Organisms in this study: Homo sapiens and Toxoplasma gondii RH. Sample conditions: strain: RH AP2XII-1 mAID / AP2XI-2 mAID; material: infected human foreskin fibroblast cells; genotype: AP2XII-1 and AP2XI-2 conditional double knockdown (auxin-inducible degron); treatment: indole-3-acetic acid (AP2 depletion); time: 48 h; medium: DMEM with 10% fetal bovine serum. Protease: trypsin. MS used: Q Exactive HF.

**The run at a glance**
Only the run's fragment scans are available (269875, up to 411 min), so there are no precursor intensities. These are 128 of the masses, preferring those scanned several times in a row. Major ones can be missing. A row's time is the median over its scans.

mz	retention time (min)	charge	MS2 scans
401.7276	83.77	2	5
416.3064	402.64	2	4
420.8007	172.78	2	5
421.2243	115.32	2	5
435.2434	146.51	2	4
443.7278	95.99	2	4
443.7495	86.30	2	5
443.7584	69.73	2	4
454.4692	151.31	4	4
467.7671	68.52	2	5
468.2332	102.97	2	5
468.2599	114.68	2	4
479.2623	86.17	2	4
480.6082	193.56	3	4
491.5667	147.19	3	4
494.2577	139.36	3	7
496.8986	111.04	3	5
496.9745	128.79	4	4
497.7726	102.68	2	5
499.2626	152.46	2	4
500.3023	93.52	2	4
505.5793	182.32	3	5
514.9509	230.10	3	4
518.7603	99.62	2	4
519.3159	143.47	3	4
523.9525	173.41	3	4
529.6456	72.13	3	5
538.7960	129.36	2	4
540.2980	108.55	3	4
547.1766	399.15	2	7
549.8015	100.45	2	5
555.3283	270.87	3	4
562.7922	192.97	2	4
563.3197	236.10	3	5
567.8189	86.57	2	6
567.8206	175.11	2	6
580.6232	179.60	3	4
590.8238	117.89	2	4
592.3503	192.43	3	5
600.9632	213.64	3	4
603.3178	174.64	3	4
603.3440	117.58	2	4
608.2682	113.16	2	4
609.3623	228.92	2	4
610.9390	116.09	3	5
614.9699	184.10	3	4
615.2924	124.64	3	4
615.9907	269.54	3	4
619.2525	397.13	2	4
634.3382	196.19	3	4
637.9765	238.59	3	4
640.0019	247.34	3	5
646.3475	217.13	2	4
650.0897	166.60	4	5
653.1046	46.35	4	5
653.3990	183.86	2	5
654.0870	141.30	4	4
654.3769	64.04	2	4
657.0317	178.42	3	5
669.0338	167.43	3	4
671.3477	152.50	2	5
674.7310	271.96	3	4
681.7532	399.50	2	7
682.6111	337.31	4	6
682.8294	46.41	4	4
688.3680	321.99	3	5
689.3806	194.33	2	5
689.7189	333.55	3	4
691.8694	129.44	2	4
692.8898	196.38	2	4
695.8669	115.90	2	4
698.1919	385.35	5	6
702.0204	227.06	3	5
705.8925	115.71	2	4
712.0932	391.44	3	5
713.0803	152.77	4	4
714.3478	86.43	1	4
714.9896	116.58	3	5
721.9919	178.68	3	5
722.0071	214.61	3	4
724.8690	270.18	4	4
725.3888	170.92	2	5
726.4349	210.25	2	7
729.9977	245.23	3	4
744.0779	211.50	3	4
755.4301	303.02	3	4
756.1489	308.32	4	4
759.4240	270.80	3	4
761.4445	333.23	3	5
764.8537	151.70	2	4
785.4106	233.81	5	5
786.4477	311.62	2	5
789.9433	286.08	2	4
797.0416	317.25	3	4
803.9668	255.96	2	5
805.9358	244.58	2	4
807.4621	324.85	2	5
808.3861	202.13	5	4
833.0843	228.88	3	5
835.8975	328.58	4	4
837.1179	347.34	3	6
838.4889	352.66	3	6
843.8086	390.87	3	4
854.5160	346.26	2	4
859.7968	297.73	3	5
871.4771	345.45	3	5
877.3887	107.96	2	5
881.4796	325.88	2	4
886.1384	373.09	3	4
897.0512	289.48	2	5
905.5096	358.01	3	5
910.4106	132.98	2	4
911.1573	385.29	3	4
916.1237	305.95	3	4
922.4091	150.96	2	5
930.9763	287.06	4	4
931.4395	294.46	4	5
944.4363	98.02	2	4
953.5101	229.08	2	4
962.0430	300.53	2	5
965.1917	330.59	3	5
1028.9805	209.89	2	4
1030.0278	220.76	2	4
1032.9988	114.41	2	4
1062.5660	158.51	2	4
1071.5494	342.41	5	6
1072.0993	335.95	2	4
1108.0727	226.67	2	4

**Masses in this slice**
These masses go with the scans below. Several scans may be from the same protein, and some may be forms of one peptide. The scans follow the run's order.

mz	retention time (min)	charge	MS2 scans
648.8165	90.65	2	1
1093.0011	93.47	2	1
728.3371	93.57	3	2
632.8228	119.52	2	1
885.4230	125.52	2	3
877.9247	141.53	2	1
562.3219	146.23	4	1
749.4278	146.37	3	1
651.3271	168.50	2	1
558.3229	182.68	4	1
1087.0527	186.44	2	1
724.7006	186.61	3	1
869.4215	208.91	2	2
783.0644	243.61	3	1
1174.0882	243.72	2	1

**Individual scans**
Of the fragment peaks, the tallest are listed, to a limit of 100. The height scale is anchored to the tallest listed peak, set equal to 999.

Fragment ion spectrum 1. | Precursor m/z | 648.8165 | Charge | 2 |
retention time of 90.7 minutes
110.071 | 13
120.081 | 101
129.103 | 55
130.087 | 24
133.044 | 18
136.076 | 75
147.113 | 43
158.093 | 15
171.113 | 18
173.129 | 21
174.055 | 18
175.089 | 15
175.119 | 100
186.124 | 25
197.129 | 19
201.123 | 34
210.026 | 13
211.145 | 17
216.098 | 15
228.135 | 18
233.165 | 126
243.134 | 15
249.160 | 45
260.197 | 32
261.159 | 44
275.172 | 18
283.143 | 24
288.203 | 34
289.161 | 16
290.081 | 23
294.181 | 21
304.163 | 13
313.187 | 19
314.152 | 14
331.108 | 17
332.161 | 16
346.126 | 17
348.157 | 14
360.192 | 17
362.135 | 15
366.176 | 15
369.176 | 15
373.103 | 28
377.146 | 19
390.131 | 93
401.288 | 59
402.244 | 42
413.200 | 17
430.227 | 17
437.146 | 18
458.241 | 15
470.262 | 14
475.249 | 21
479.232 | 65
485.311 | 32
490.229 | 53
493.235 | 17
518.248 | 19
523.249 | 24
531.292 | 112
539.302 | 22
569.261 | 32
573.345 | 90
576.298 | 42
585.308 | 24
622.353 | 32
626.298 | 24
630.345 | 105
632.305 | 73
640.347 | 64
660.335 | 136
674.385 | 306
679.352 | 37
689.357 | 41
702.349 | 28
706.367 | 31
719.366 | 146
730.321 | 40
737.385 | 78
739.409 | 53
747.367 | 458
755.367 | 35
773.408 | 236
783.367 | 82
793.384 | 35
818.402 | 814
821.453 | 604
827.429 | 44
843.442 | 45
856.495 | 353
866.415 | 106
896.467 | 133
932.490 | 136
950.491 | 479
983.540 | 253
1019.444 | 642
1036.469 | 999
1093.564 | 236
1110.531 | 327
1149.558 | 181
Candidate: FLW(diox)ASEEINR
Est. probability: 90%
Source protein: tyrosine--tRNA ligase (TGVEG_251880, A0A125YTE0, Toxoplasma gondii)
Annotated peaks: 120.081 = imm(F) | 158.093 = y1-NH3 | 175.119 = y1 | 228.135 = internal-IN | 233.165 = a2 | 243.134 = internal-EI | 261.159 = b2 | 289.161 = y2 | 332.161 = internal-LW(diox) | 346.126 = internal-SEE | 377.146 = internal-W(diox)AS | 402.244 = y3 | 479.232 = b3 | 490.229 = internal-LW(diox)AS | 531.292 = y4 | 660.335 = y5 | 747.367 = y6 | 818.402 = y7 | 1019.444 = y8-NH3 | 1036.469 = y8 | 1149.558 = y9

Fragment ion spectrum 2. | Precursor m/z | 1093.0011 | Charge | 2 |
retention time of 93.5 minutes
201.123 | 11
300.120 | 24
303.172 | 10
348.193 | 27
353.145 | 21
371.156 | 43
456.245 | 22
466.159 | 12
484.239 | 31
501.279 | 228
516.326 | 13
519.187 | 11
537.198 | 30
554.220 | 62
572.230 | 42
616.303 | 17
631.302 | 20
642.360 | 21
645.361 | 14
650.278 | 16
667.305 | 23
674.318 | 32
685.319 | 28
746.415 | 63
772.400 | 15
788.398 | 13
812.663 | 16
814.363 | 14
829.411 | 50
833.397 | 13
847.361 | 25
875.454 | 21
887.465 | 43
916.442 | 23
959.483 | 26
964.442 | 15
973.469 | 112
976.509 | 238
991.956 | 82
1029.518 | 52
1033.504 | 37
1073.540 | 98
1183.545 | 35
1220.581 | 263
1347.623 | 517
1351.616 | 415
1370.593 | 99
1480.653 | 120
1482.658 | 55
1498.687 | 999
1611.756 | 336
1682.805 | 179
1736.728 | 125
Candidate: SNPDSAIFMEDTETEVNRK at M+2
Est. probability: 99%
Source protein: tyrosine--tRNA ligase (TGVEG_251880, A0A125YTE0, Toxoplasma gondii)
Annotated peaks: 300.120 = internal-PDS | 371.156 = internal-PDSA | 484.239 = internal-PDSAI | 516.326 = y4 | 554.220 = b6-H2O | 572.230 = b6 | 645.361 = y5 | 667.305 = b7-H2O | 685.319 = b7 | 746.415 = y6 | 814.363 = b8-H2O | 833.397 = y14-NH3²⁺ | 875.454 = y7 | 959.483 = y8-NH3 | 976.509 = y8 | 1073.540 = y9-H2O | 1220.581 = y10 | 1351.616 = y11 | 1480.653 = y12-H2O | 1498.687 = y12 | 1611.756 = y13 | 1682.805 = y14

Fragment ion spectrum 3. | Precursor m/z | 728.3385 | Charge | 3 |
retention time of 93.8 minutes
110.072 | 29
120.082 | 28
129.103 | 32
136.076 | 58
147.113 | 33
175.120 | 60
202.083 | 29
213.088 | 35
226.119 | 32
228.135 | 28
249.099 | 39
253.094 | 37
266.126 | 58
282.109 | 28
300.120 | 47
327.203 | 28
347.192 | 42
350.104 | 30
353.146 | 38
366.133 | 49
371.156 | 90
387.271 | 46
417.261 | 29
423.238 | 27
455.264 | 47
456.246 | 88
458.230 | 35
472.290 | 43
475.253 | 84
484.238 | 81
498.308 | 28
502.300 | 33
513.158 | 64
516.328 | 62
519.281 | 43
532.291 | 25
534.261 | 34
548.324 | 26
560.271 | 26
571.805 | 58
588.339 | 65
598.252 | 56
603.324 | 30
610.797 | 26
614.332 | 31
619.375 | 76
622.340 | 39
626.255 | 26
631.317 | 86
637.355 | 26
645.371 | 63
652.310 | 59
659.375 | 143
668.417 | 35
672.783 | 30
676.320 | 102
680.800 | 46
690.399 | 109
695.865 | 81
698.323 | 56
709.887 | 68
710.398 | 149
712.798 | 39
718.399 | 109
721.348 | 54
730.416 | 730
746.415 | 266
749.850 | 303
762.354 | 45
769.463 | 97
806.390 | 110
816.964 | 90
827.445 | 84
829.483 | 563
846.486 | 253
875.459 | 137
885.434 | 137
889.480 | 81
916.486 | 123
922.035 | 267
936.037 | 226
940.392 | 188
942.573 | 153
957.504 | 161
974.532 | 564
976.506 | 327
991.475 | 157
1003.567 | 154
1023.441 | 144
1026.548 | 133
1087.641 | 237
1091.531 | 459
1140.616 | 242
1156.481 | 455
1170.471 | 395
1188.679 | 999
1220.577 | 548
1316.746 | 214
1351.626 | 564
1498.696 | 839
Candidate: SNPDSAIFMEDTETEVNRK
Est. probability: 99%
Source protein: tyrosine--tRNA ligase (TGVEG_251880, A0A125YTE0, Toxoplasma gondii)
Annotated peaks: 120.082 = imm(F) | 129.103 = y1-H2O | 147.113 = y1 | 202.083 = b2 | 282.109 = b3-NH3 | 300.120 = internal-PDS | 371.156 = internal-PDSA | 417.261 = y3 | 516.328 = y4 | 610.797 = y10²⁺ | 631.317 = internal-PDSAIF | 645.371 = y5 | 676.320 = y11²⁺ | 746.415 = y6 | 749.850 = y12²⁺ | 806.390 = y13²⁺ | 875.459 = y7 | 885.434 = y15²⁺ | 976.506 = y8 | 991.475 = y17²⁺ | 1091.531 = y9 | 1220.577 = y10 | 1351.626 = y11 | 1498.696 = y12

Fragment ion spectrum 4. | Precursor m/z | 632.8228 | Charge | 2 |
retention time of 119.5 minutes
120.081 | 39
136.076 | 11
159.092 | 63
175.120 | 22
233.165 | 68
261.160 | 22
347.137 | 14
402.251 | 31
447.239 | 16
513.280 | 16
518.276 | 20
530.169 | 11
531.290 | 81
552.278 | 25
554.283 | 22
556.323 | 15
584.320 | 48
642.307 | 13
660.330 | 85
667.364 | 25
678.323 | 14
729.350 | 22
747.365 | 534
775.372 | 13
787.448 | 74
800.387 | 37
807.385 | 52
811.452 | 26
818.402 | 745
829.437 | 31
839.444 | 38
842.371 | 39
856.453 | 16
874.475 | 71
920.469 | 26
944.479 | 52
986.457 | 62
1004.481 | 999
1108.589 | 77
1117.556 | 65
Relative to scan 1, this peptide measures about 31.99 Da lighter. The peaks in common include scan 1's b2, y1, y4, y5, y6 and y7. Shifted by that mass: that scan's b3 to 447.239, y8 to 1004.481, y9 to 1117.556.
Candidate: FLWASEEINR
Est. probability: 99%
Source protein: tyrosine--tRNA ligase (TGVEG_251880, A0A125YTE0, Toxoplasma gondii)
Annotated peaks: 120.081 = imm(F) | 159.092 = imm(W) | 175.120 = y1 | 233.165 = a2 | 261.160 = b2 | 447.239 = b3 | 513.280 = y4-H2O | 518.276 = b4 | 531.290 = y4 | 660.330 = y5 | 729.350 = y6-H2O | 747.365 = y6 | 800.387 = y7-H2O | 818.402 = y7 | 1004.481 = y8 | 1117.556 = y9

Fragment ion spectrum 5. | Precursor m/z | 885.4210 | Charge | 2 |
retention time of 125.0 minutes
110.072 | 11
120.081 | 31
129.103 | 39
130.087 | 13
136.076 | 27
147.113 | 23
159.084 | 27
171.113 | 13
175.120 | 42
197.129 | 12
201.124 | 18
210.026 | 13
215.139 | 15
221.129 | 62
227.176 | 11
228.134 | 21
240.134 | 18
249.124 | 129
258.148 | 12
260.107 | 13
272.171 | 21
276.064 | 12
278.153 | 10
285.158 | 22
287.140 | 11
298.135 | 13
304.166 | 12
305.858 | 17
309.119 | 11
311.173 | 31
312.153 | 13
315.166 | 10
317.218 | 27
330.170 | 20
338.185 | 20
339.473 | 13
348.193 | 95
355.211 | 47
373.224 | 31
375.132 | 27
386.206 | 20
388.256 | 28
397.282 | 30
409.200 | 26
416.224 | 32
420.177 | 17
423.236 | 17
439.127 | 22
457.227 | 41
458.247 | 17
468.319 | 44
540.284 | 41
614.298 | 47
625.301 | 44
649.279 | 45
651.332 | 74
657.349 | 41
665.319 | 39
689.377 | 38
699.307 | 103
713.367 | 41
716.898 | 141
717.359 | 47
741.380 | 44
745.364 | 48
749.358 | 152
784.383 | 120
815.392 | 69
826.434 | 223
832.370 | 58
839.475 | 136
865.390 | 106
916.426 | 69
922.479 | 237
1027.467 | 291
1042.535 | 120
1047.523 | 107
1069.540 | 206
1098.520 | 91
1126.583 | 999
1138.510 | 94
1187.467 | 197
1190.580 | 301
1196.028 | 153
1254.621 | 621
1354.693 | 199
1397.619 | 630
Candidate: KPFPLC(cam)YDGFEPSGR
Est. probability: 90%
Source protein: tyrosine--tRNA ligase (TGVEG_251880, A0A125YTE0, Toxoplasma gondii)
Annotated peaks: 120.081 = imm(F) | 136.076 = imm(Y) | 175.120 = y1 | 355.211 = b3-H2O | 373.224 = b3 | 416.224 = y4 | 439.127 = internal-C(cam)YD | 699.307 = y12²⁺ | 749.358 = y7 | 1027.467 = y9 | 1187.467 = y10 | 1397.619 = y12

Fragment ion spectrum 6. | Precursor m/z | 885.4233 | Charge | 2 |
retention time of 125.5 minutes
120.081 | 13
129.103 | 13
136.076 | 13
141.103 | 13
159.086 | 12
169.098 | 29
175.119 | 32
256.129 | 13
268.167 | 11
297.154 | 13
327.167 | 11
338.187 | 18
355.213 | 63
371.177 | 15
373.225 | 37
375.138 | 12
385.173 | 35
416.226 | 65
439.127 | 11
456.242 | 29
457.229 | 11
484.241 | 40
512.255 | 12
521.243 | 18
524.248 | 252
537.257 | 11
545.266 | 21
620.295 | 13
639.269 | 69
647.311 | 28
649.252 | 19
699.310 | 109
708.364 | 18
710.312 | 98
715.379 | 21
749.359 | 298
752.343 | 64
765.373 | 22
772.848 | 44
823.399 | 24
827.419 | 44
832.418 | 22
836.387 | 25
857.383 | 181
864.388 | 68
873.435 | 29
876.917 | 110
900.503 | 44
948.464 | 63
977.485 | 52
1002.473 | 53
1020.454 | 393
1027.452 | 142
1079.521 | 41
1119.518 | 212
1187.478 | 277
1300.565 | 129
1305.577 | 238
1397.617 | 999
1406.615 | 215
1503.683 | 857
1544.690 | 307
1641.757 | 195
Same precursor as scan 5 and at about the same time. The peaks in common include that scan's b3, y1, y4, y7, y9, y10, y12 and y12²⁺.
Candidate: KPFPLC(cam)YDGFEPSGR
Est. probability: 99%
Source protein: tyrosine--tRNA ligase (TGVEG_251880, A0A125YTE0, Toxoplasma gondii)
Annotated peaks: 120.081 = imm(F) | 136.076 = imm(Y) | 175.119 = y1 | 355.213 = b3-H2O | 371.177 = internal-PLC(cam) | 373.225 = b3 | 416.226 = y4 | 439.127 = internal-C(cam)YD | 545.266 = y5 | 699.310 = y12²⁺ | 749.359 = y7 | 772.848 = y13²⁺ | 864.388 = y8 | 876.917 = prec-NH3²⁺ | 1027.452 = y9 | 1187.478 = y10 | 1300.565 = y11 | 1397.617 = y12 | 1544.690 = y13
Further peaks fit a co-eluting peptide: APVPTGEVYFADSFDR/2 at m/z 885.93, with 169.098 = b2 | 268.167 = b3 | 524.248 = y4 | 710.312 = y6 | 857.383 = y7 | 1119.518 = y9 | 1305.577 = y11 | 1503.683 = y13

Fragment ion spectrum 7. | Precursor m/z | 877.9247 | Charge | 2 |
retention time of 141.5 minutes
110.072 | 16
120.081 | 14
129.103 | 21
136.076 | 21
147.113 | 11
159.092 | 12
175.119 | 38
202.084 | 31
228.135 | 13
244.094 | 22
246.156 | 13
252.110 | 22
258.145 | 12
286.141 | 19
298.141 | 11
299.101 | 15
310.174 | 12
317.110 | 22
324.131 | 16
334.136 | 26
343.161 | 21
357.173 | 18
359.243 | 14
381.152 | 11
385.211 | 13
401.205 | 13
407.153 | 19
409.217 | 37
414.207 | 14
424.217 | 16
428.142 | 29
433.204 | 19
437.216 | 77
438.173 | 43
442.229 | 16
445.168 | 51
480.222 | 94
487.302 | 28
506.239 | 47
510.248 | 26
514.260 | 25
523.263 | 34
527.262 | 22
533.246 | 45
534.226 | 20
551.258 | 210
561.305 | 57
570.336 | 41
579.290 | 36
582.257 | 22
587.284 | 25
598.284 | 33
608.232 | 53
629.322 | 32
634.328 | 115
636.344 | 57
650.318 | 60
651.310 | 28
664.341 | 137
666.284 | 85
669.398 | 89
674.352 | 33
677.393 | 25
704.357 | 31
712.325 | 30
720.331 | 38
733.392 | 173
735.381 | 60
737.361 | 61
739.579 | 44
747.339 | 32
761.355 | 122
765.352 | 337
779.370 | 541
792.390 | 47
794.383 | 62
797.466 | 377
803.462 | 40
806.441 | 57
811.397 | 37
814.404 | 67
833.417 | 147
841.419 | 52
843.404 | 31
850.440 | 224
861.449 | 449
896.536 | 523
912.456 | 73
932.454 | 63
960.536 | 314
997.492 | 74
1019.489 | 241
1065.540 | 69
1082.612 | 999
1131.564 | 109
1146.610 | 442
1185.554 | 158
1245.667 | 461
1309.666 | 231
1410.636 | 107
Candidate: NSDQYWVQVM(ox)QIAR at M+1
Est. probability: 99%
Source protein: tyrosine--tRNA ligase (TGVEG_251880, A0A125YTE0, Toxoplasma gondii)
Annotated peaks: 136.076 = imm(Y) | 159.092 = imm(W) | 175.119 = y1 | 202.084 = b2 | 246.156 = y2 | 299.101 = b3-H2O | 317.110 = b3 | 359.243 = y3 | 428.142 = b4-NH3 | 445.168 = b4 | 487.302 = y4 | 570.336 = y5-CH4SO | 608.232 = b5 | 634.328 = y5 | 733.392 = y6 | 797.466 = y7-CH4SO | 811.397 = y13-H2O²⁺ | 861.449 = y7 | 896.536 = y8-CH4SO | 960.536 = y8 | 1082.612 = y9-CH4SO | 1146.610 = y9 | 1309.666 = y10

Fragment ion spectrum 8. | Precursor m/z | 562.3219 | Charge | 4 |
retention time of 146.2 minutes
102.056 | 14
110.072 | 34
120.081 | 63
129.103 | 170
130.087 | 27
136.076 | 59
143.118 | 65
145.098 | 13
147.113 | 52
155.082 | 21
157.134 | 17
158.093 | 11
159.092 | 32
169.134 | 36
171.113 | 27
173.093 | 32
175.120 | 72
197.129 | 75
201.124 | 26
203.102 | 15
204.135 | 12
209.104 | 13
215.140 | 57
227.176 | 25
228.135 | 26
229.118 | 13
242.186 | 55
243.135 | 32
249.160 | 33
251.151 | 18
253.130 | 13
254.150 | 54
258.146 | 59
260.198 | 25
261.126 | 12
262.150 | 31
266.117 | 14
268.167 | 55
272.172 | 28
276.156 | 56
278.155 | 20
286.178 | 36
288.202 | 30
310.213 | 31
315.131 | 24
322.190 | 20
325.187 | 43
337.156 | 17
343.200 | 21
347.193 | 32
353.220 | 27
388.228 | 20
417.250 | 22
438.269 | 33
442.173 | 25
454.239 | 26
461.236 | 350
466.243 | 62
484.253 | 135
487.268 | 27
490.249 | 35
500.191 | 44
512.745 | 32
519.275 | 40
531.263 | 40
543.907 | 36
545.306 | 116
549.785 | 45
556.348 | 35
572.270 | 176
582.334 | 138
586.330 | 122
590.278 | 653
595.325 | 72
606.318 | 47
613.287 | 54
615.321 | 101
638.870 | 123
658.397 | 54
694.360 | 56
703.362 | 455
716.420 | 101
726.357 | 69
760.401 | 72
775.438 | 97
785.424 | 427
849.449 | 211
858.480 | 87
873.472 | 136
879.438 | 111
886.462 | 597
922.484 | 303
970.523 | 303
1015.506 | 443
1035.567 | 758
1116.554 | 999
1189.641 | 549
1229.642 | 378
Candidate: LKPVILSHQM(ox)LPGLLEGQEK
Est. probability: 90%
Source protein: tyrosine--tRNA ligase (TGVEG_251880, A0A125YTE0, Toxoplasma gondii)
Annotated peaks: 102.056 = imm(E) | 110.072 = imm(H) | 129.103 = y1-H2O | 130.087 = y1-NH3 | 147.113 = y1 | 242.186 = b2 | 258.146 = y2-H2O | 268.167 = internal-LPG | 276.156 = y2 | 310.213 = internal-PVI | 315.131 = internal-EGQ | 461.236 = y4 | 466.243 = internal-LSHQ | 500.191 = internal-SHQM(ox) | 572.270 = y5-H2O | 582.334 = b10²⁺ | 590.278 = y5 | 638.870 = b11²⁺ | 703.362 = y6 | 873.472 = y8 | 970.523 = y9
Further peaks fit a co-eluting peptide: GLTAILTETSTLHAEK/3 at m/z 562.31, with 171.113 = b2 | 343.200 = b4 | 347.193 = y3 | 484.253 = y4 | 886.462 = y8 | 1015.506 = y9 | 1116.554 = y10 | 1229.642 = y11

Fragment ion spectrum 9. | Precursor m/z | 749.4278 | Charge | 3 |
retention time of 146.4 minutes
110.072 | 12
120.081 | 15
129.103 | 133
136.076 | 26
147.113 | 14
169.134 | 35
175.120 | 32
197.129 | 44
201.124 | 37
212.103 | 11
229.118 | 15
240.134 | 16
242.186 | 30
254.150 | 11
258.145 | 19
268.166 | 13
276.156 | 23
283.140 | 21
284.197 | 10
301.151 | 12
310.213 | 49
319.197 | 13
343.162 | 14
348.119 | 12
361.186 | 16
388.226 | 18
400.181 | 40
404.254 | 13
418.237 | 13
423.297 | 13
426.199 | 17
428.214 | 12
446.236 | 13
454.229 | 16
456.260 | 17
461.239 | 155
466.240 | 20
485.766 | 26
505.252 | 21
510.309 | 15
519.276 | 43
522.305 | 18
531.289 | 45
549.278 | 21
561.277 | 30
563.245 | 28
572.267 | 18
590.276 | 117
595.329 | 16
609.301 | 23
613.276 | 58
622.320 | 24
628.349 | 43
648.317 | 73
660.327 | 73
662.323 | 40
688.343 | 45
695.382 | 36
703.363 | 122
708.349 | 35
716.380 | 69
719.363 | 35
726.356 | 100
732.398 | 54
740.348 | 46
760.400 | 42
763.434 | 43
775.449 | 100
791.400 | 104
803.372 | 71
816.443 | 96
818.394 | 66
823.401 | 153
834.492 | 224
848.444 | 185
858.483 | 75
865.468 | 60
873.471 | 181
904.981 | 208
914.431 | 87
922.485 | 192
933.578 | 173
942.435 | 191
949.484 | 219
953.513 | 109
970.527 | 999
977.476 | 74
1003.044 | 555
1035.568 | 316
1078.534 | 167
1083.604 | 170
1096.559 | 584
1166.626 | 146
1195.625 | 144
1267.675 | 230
Same neutral mass as scan 8, at another charge and at about the same time. The peaks in common include scan 8's b2, y1, y2, y4, y5, y6, y8 and y9.
Candidate: LKPVILSHQM(ox)LPGLLEGQEK
Est. probability: 99%
Source protein: tyrosine--tRNA ligase (TGVEG_251880, A0A125YTE0, Toxoplasma gondii)
Annotated peaks: 110.072 = imm(H) | 129.103 = y1-H2O | 147.113 = y1 | 242.186 = b2 | 258.145 = y2-H2O | 268.166 = internal-LPG | 276.156 = y2 | 284.197 = internal-GLL | 310.213 = internal-PVI | 423.297 = internal-PVIL | 428.214 = internal-LEGQ | 461.239 = y4 | 466.240 = internal-LSHQ | 485.766 = y9²⁺ | 572.267 = y5-H2O | 590.276 = y5 | 703.363 = y6 | 816.443 = y7 | 848.444 = y15²⁺ | 873.471 = y8 | 904.981 = y16²⁺ | 970.527 = y9 | 1003.044 = y18²⁺ | 1083.604 = y10

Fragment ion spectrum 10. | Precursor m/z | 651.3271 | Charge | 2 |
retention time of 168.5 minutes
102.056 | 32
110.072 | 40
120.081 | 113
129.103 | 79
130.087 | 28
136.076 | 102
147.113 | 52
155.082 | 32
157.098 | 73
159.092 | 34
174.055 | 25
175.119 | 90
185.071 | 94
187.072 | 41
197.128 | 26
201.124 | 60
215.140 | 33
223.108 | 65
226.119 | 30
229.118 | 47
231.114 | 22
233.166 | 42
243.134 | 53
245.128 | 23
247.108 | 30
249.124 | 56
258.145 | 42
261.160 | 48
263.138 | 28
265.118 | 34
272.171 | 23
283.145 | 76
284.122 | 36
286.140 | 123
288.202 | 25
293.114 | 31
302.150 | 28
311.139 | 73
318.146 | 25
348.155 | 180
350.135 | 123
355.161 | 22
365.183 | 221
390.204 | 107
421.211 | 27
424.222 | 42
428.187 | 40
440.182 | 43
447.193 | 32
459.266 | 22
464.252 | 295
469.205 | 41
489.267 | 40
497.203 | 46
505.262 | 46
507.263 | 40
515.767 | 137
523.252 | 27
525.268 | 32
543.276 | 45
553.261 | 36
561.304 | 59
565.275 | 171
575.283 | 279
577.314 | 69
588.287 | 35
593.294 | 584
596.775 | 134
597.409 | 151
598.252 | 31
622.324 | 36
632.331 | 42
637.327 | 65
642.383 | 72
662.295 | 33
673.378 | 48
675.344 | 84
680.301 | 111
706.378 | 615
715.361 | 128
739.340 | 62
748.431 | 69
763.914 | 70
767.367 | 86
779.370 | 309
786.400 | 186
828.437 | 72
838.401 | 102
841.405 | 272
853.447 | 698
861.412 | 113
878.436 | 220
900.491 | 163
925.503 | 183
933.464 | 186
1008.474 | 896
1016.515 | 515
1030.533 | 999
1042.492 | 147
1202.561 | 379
Candidate: VGEYFIEVW(diox)K
Est. probability: 90%
Source protein: tyrosine--tRNA ligase (TGVEG_251880, A0A125YTE0, Toxoplasma gondii)
Annotated peaks: 102.056 = imm(E) | 120.081 = imm(F) | 129.103 = a2 | 130.087 = y1-NH3 | 136.076 = imm(Y) | 147.113 = y1 | 157.098 = b2 | 159.092 = imm(W) | 258.145 = a3 | 286.140 = b3 | 348.155 = y2-NH3 | 350.135 = internal-GEY | 365.183 = y2 | 390.204 = internal-FIE | 424.222 = internal-YFI | 440.182 = internal-EYF | 464.252 = y3 | 497.203 = internal-GEYF | 575.283 = y4-H2O | 593.294 = y4 | 706.378 = y5 | 838.401 = b7 | 853.447 = y6 | 1016.515 = y7

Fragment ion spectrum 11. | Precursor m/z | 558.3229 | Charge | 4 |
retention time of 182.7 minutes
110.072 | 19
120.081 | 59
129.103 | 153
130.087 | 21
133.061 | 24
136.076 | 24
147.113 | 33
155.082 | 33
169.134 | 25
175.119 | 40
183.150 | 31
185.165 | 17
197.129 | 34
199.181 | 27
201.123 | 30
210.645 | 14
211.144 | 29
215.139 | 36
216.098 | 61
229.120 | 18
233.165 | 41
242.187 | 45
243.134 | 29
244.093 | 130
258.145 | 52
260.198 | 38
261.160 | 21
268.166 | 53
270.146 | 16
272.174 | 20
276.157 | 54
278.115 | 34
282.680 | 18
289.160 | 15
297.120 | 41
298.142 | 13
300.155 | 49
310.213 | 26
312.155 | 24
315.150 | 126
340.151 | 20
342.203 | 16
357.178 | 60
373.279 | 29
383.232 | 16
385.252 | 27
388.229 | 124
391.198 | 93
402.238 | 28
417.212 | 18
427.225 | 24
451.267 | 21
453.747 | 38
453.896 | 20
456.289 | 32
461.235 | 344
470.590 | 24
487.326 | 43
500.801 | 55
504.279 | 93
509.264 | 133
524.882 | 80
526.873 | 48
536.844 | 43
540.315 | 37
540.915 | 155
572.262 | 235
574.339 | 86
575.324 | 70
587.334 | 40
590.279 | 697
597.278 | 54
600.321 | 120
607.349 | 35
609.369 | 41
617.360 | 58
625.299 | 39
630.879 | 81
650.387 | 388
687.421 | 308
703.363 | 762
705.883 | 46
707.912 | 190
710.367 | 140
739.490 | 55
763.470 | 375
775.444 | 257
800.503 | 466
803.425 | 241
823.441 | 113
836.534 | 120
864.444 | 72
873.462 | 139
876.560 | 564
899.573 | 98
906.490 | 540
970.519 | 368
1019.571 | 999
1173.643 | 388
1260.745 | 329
Relative to scan 8, the neutral mass is about 16.00 Da lighter. Shared peaks include that scan's b2, y1, y2, y4, y5, y6, y8 and y9. Moved by the same mass, divided by the ion's charge: scan 8's b10²⁺ to 574.339, b11²⁺ to 630.879.
Candidate: LKPVILSHQMLPGLLEGQEK
Est. probability: 99%
Source protein: tyrosine--tRNA ligase (TGVEG_251880, A0A125YTE0, Toxoplasma gondii)
Annotated peaks: 110.072 = imm(H) | 129.103 = y1-H2O | 130.087 = y1-NH3 | 147.113 = y1 | 211.144 = b4-NH3²⁺ | 242.187 = b2 | 258.145 = y2-H2O | 268.166 = internal-LPG | 276.157 = y2 | 300.155 = internal-LEG | 310.213 = internal-PVI | 383.232 = b10³⁺ | 451.267 = internal-ILSH | 461.235 = y4 | 572.262 = y5-H2O | 574.339 = b10²⁺ | 590.279 = y5 | 630.879 = b11²⁺ | 703.363 = y6 | 707.912 = b13²⁺ | 873.462 = y8 | 970.519 = y9 | 1260.745 = b11

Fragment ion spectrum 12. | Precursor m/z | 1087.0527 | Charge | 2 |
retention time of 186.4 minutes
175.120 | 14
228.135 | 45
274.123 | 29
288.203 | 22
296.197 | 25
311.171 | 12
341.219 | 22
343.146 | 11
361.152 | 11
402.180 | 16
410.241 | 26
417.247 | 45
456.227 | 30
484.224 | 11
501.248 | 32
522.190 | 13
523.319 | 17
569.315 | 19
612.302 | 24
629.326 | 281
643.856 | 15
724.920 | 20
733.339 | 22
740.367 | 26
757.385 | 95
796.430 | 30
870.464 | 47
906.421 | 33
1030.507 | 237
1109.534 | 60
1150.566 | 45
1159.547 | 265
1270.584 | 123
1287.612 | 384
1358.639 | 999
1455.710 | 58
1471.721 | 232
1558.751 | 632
Candidate: VQLC(cam)LSIAQEC(cam)IQPDELR at M+1
Est. probability: 99%
Source protein: tyrosine--tRNA ligase (TGVEG_251880, A0A125YTE0, Toxoplasma gondii)
Annotated peaks: 175.120 = y1 | 228.135 = b2 | 274.123 = internal-LC(cam) | 288.203 = y2 | 341.219 = b3 | 343.146 = internal-C(cam)LS-H2O | 361.152 = internal-C(cam)LS | 402.180 = internal-QLC(cam) | 417.247 = y3 | 484.224 = b4-NH3 | 501.248 = b4 | 612.302 = y5-NH3 | 629.326 = y5 | 740.367 = y6-NH3 | 757.385 = y6 | 796.430 = b7-H2O | 870.464 = y7 | 1030.507 = y8 | 1159.547 = y9 | 1270.584 = y10-NH3 | 1287.612 = y10 | 1358.639 = y11 | 1471.721 = y12 | 1558.751 = y13

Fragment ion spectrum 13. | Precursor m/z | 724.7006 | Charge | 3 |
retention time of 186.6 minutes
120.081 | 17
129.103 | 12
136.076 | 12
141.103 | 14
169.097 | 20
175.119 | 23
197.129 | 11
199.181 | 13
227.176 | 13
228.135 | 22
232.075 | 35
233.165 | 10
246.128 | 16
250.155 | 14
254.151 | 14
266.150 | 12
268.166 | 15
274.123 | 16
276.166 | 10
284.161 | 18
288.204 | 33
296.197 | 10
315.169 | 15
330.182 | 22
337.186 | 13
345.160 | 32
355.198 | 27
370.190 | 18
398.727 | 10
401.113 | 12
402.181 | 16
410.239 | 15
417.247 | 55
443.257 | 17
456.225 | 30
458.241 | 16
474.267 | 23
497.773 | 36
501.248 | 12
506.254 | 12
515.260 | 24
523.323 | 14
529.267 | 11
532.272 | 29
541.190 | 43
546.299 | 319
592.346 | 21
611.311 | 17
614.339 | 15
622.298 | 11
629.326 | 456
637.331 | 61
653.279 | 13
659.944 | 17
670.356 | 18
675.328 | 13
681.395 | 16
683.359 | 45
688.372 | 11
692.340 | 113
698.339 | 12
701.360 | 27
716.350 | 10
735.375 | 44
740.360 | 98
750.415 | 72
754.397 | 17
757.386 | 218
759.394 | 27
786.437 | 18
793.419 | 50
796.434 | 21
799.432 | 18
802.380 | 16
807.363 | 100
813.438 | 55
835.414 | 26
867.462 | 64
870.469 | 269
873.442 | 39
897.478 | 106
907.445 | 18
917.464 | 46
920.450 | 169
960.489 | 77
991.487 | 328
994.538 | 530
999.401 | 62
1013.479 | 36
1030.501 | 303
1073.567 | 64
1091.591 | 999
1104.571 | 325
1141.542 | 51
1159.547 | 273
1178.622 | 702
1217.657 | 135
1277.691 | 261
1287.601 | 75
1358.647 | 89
Candidate: VQLC(cam)LSIAQEC(cam)IQPDELR
Est. probability: 99%
Source protein: tyrosine--tRNA ligase (TGVEG_251880, A0A125YTE0, Toxoplasma gondii)
Annotated peaks: 175.119 = y1 | 228.135 = b2 | 288.204 = y2 | 315.169 = y5²⁺ | 370.190 = y6-H2O²⁺ | 402.181 = internal-QLC(cam) | 417.247 = y3 | 501.248 = b4 | 532.272 = y4 | 611.311 = y5-H2O | 614.339 = b5 | 629.326 = y5 | 683.359 = b6-H2O | 701.360 = b6 | 740.360 = y6-NH3 | 757.386 = y6 | 796.434 = b7-H2O | 870.469 = y7 | 907.445 = y15-H2O²⁺ | 1013.479 = y8-NH3 | 1030.501 = y8 | 1141.542 = y9-H2O | 1159.547 = y9 | 1287.601 = y10 | 1358.647 = y11
Further peaks fit a co-eluting peptide: APVSPPFLYGLER/2 at m/z 723.40, with 169.097 = b2 | 268.166 = b3 | 355.198 = b4 | 474.267 = y4 | 637.331 = y5 | 750.415 = y6 | 994.538 = y8 | 1091.591 = y9 | 1178.622 = y10 | 1277.691 = y11

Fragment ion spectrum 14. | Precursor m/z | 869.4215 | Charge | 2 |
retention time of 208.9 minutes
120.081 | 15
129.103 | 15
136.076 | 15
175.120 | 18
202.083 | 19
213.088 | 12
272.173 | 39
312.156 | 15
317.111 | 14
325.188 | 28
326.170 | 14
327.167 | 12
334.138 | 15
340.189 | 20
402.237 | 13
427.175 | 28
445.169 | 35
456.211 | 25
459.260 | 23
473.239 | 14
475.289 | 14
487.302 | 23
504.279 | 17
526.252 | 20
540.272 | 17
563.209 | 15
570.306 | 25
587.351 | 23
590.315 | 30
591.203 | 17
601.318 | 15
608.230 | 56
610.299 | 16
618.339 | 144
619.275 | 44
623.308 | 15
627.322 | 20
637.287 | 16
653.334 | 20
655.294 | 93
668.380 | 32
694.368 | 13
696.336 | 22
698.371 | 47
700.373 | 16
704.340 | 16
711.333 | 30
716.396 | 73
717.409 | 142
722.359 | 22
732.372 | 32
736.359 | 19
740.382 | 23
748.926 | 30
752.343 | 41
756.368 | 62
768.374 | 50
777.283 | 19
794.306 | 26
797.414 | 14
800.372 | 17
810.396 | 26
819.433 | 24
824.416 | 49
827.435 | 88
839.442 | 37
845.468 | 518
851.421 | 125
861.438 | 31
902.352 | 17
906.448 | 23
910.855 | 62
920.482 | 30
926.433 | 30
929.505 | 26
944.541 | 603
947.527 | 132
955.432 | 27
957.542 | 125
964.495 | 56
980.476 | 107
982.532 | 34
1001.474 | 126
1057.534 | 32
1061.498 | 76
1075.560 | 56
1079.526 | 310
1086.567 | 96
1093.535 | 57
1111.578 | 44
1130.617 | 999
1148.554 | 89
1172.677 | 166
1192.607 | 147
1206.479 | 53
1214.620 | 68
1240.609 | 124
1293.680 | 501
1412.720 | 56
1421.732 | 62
Candidate: NSDQYWVQVMQIAR
Est. probability: 99%
Source protein: tyrosine--tRNA ligase (TGVEG_251880, A0A125YTE0, Toxoplasma gondii)
Annotated peaks: 136.076 = imm(Y) | 175.120 = y1 | 202.083 = b2 | 317.111 = b3 | 445.169 = b4 | 487.302 = y4 | 591.203 = b5-NH3 | 601.318 = y5-NH3 | 608.230 = b5 | 618.339 = y5 | 717.409 = y6 | 777.283 = b6-NH3 | 794.306 = b6 | 845.468 = y7 | 944.541 = y8 | 1130.617 = y9 | 1293.680 = y10 | 1421.732 = y11

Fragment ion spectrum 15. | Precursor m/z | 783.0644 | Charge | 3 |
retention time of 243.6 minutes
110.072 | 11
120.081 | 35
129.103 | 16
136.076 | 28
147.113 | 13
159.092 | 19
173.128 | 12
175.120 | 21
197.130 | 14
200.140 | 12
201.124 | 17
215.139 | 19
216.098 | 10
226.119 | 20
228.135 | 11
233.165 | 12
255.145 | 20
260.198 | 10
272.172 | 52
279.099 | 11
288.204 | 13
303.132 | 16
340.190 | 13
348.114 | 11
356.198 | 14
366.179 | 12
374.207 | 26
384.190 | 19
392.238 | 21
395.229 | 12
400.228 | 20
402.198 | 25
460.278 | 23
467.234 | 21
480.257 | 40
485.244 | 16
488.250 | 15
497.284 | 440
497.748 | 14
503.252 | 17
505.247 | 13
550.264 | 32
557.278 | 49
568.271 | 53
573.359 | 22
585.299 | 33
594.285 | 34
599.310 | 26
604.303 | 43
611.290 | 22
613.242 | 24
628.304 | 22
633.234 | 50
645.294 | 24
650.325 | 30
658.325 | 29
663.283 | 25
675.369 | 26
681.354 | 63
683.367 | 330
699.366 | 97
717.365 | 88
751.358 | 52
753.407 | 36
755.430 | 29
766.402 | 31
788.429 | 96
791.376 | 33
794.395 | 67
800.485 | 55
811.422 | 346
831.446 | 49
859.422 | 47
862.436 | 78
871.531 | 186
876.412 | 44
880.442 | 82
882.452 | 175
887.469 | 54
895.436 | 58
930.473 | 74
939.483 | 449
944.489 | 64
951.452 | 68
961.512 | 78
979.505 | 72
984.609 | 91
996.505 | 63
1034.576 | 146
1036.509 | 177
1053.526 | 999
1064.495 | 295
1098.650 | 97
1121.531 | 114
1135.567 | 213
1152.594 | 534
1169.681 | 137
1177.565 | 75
Candidate: TSGGVTTLYDSIVNGAQWPQPR
Est. probability: 99%
Source protein: tyrosine--tRNA ligase (TGVEG_251880, A0A125YTE0, Toxoplasma gondii)
Annotated peaks: 136.076 = imm(Y) | 159.092 = imm(W) | 173.128 = internal-VT-CO | 175.120 = y1 | 197.130 = internal-TL-H2O | 201.124 = internal-VT | 215.139 = internal-TL | 226.119 = internal-PQ | 255.145 = y2-NH3 | 272.172 = y2 | 279.099 = internal-YD | 303.132 = b4 | 374.207 = a5 | 384.190 = b5-H2O | 400.228 = y3 | 402.198 = b5 | 480.257 = y4-NH3 | 485.244 = b6-H2O | 497.284 = y4 | 503.252 = b6 | 604.303 = b7 | 683.367 = y5 | 699.366 = b8-H2O | 794.395 = y6-NH3 | 811.422 = y6 | 862.436 = b9-H2O | 880.442 = b9 | 882.452 = y7 | 939.483 = y8 | 1036.509 = y9-NH3 | 1053.526 = y9 | 1064.495 = b11-H2O | 1135.567 = y10-NH3 | 1152.594 = y10 | 1177.565 = b12-H2O

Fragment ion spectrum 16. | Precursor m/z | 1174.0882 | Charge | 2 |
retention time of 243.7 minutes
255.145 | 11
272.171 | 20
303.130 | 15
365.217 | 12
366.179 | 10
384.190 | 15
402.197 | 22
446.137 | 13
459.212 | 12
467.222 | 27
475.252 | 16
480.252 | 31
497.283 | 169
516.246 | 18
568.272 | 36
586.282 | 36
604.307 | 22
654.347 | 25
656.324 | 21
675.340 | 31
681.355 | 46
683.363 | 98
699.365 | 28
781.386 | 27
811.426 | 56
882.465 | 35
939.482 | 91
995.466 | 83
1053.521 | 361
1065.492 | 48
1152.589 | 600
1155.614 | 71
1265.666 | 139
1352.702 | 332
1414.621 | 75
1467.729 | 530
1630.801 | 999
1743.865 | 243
Same neutral mass as scan 15, at another charge and at about the same time. The peaks in common include scan 15's y2, y4, y5, y6, y7, y8, y9 and y10.
Candidate: TSGGVTTLYDSIVNGAQWPQPR
Est. probability: 99%
Source protein: tyrosine--tRNA ligase (TGVEG_251880, A0A125YTE0, Toxoplasma gondii)
Annotated peaks: 255.145 = y2-NH3 | 272.171 = y2 | 303.130 = b4 | 384.190 = b5-H2O | 402.197 = b5 | 480.252 = y4-NH3 | 497.283 = y4 | 586.282 = b7-H2O | 683.363 = y5 | 699.365 = b8-H2O | 811.426 = y6 | 882.465 = y7 | 939.482 = y8 | 995.466 = b10 | 1053.521 = y9 | 1152.589 = y10 | 1265.666 = y11 | 1352.702 = y12 | 1467.729 = y13 | 1630.801 = y14 | 1743.865 = y15

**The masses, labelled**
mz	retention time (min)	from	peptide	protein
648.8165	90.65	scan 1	FLW(diox)ASEEINR	tyrosine--tRNA ligase (A0A125YTE0)
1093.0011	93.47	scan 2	SNPDSAIFMEDTETEVNRK at M+2	tyrosine--tRNA ligase (A0A125YTE0)
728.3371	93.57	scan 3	SNPDSAIFMEDTETEVNRK	tyrosine--tRNA ligase (A0A125YTE0)
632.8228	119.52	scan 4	FLWASEEINR	tyrosine--tRNA ligase (A0A125YTE0)
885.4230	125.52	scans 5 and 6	KPFPLC(cam)YDGFEPSGR	tyrosine--tRNA ligase (A0A125YTE0)
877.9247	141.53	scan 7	NSDQYWVQVM(ox)QIAR at M+1	tyrosine--tRNA ligase (A0A125YTE0)
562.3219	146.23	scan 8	LKPVILSHQM(ox)LPGLLEGQEK	tyrosine--tRNA ligase (A0A125YTE0)
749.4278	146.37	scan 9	LKPVILSHQM(ox)LPGLLEGQEK	tyrosine--tRNA ligase (A0A125YTE0)
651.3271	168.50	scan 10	VGEYFIEVW(diox)K	tyrosine--tRNA ligase (A0A125YTE0)
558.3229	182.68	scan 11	LKPVILSHQMLPGLLEGQEK	tyrosine--tRNA ligase (A0A125YTE0)
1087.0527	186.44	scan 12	VQLC(cam)LSIAQEC(cam)IQPDELR at M+1	tyrosine--tRNA ligase (A0A125YTE0)
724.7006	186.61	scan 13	VQLC(cam)LSIAQEC(cam)IQPDELR	tyrosine--tRNA ligase (A0A125YTE0)
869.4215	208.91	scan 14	NSDQYWVQVMQIAR	tyrosine--tRNA ligase (A0A125YTE0)
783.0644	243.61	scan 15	TSGGVTTLYDSIVNGAQWPQPR	tyrosine--tRNA ligase (A0A125YTE0)
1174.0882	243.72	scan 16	TSGGVTTLYDSIVNGAQWPQPR	tyrosine--tRNA ligase (A0A125YTE0)

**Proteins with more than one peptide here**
- Scans 1, 2, 3, 4, 5, 6, 7, 8, 9, 10, 11, 12, 13, 14, 15 and 16: 8 peptides of tyrosine--tRNA ligase (TGVEG_251880, A0A125YTE0, Toxoplasma gondii). These scans cover residues 167-188, 198-215, 221-235, 283-292, 303-326, 395-414 and 418-436 of its 540 residues.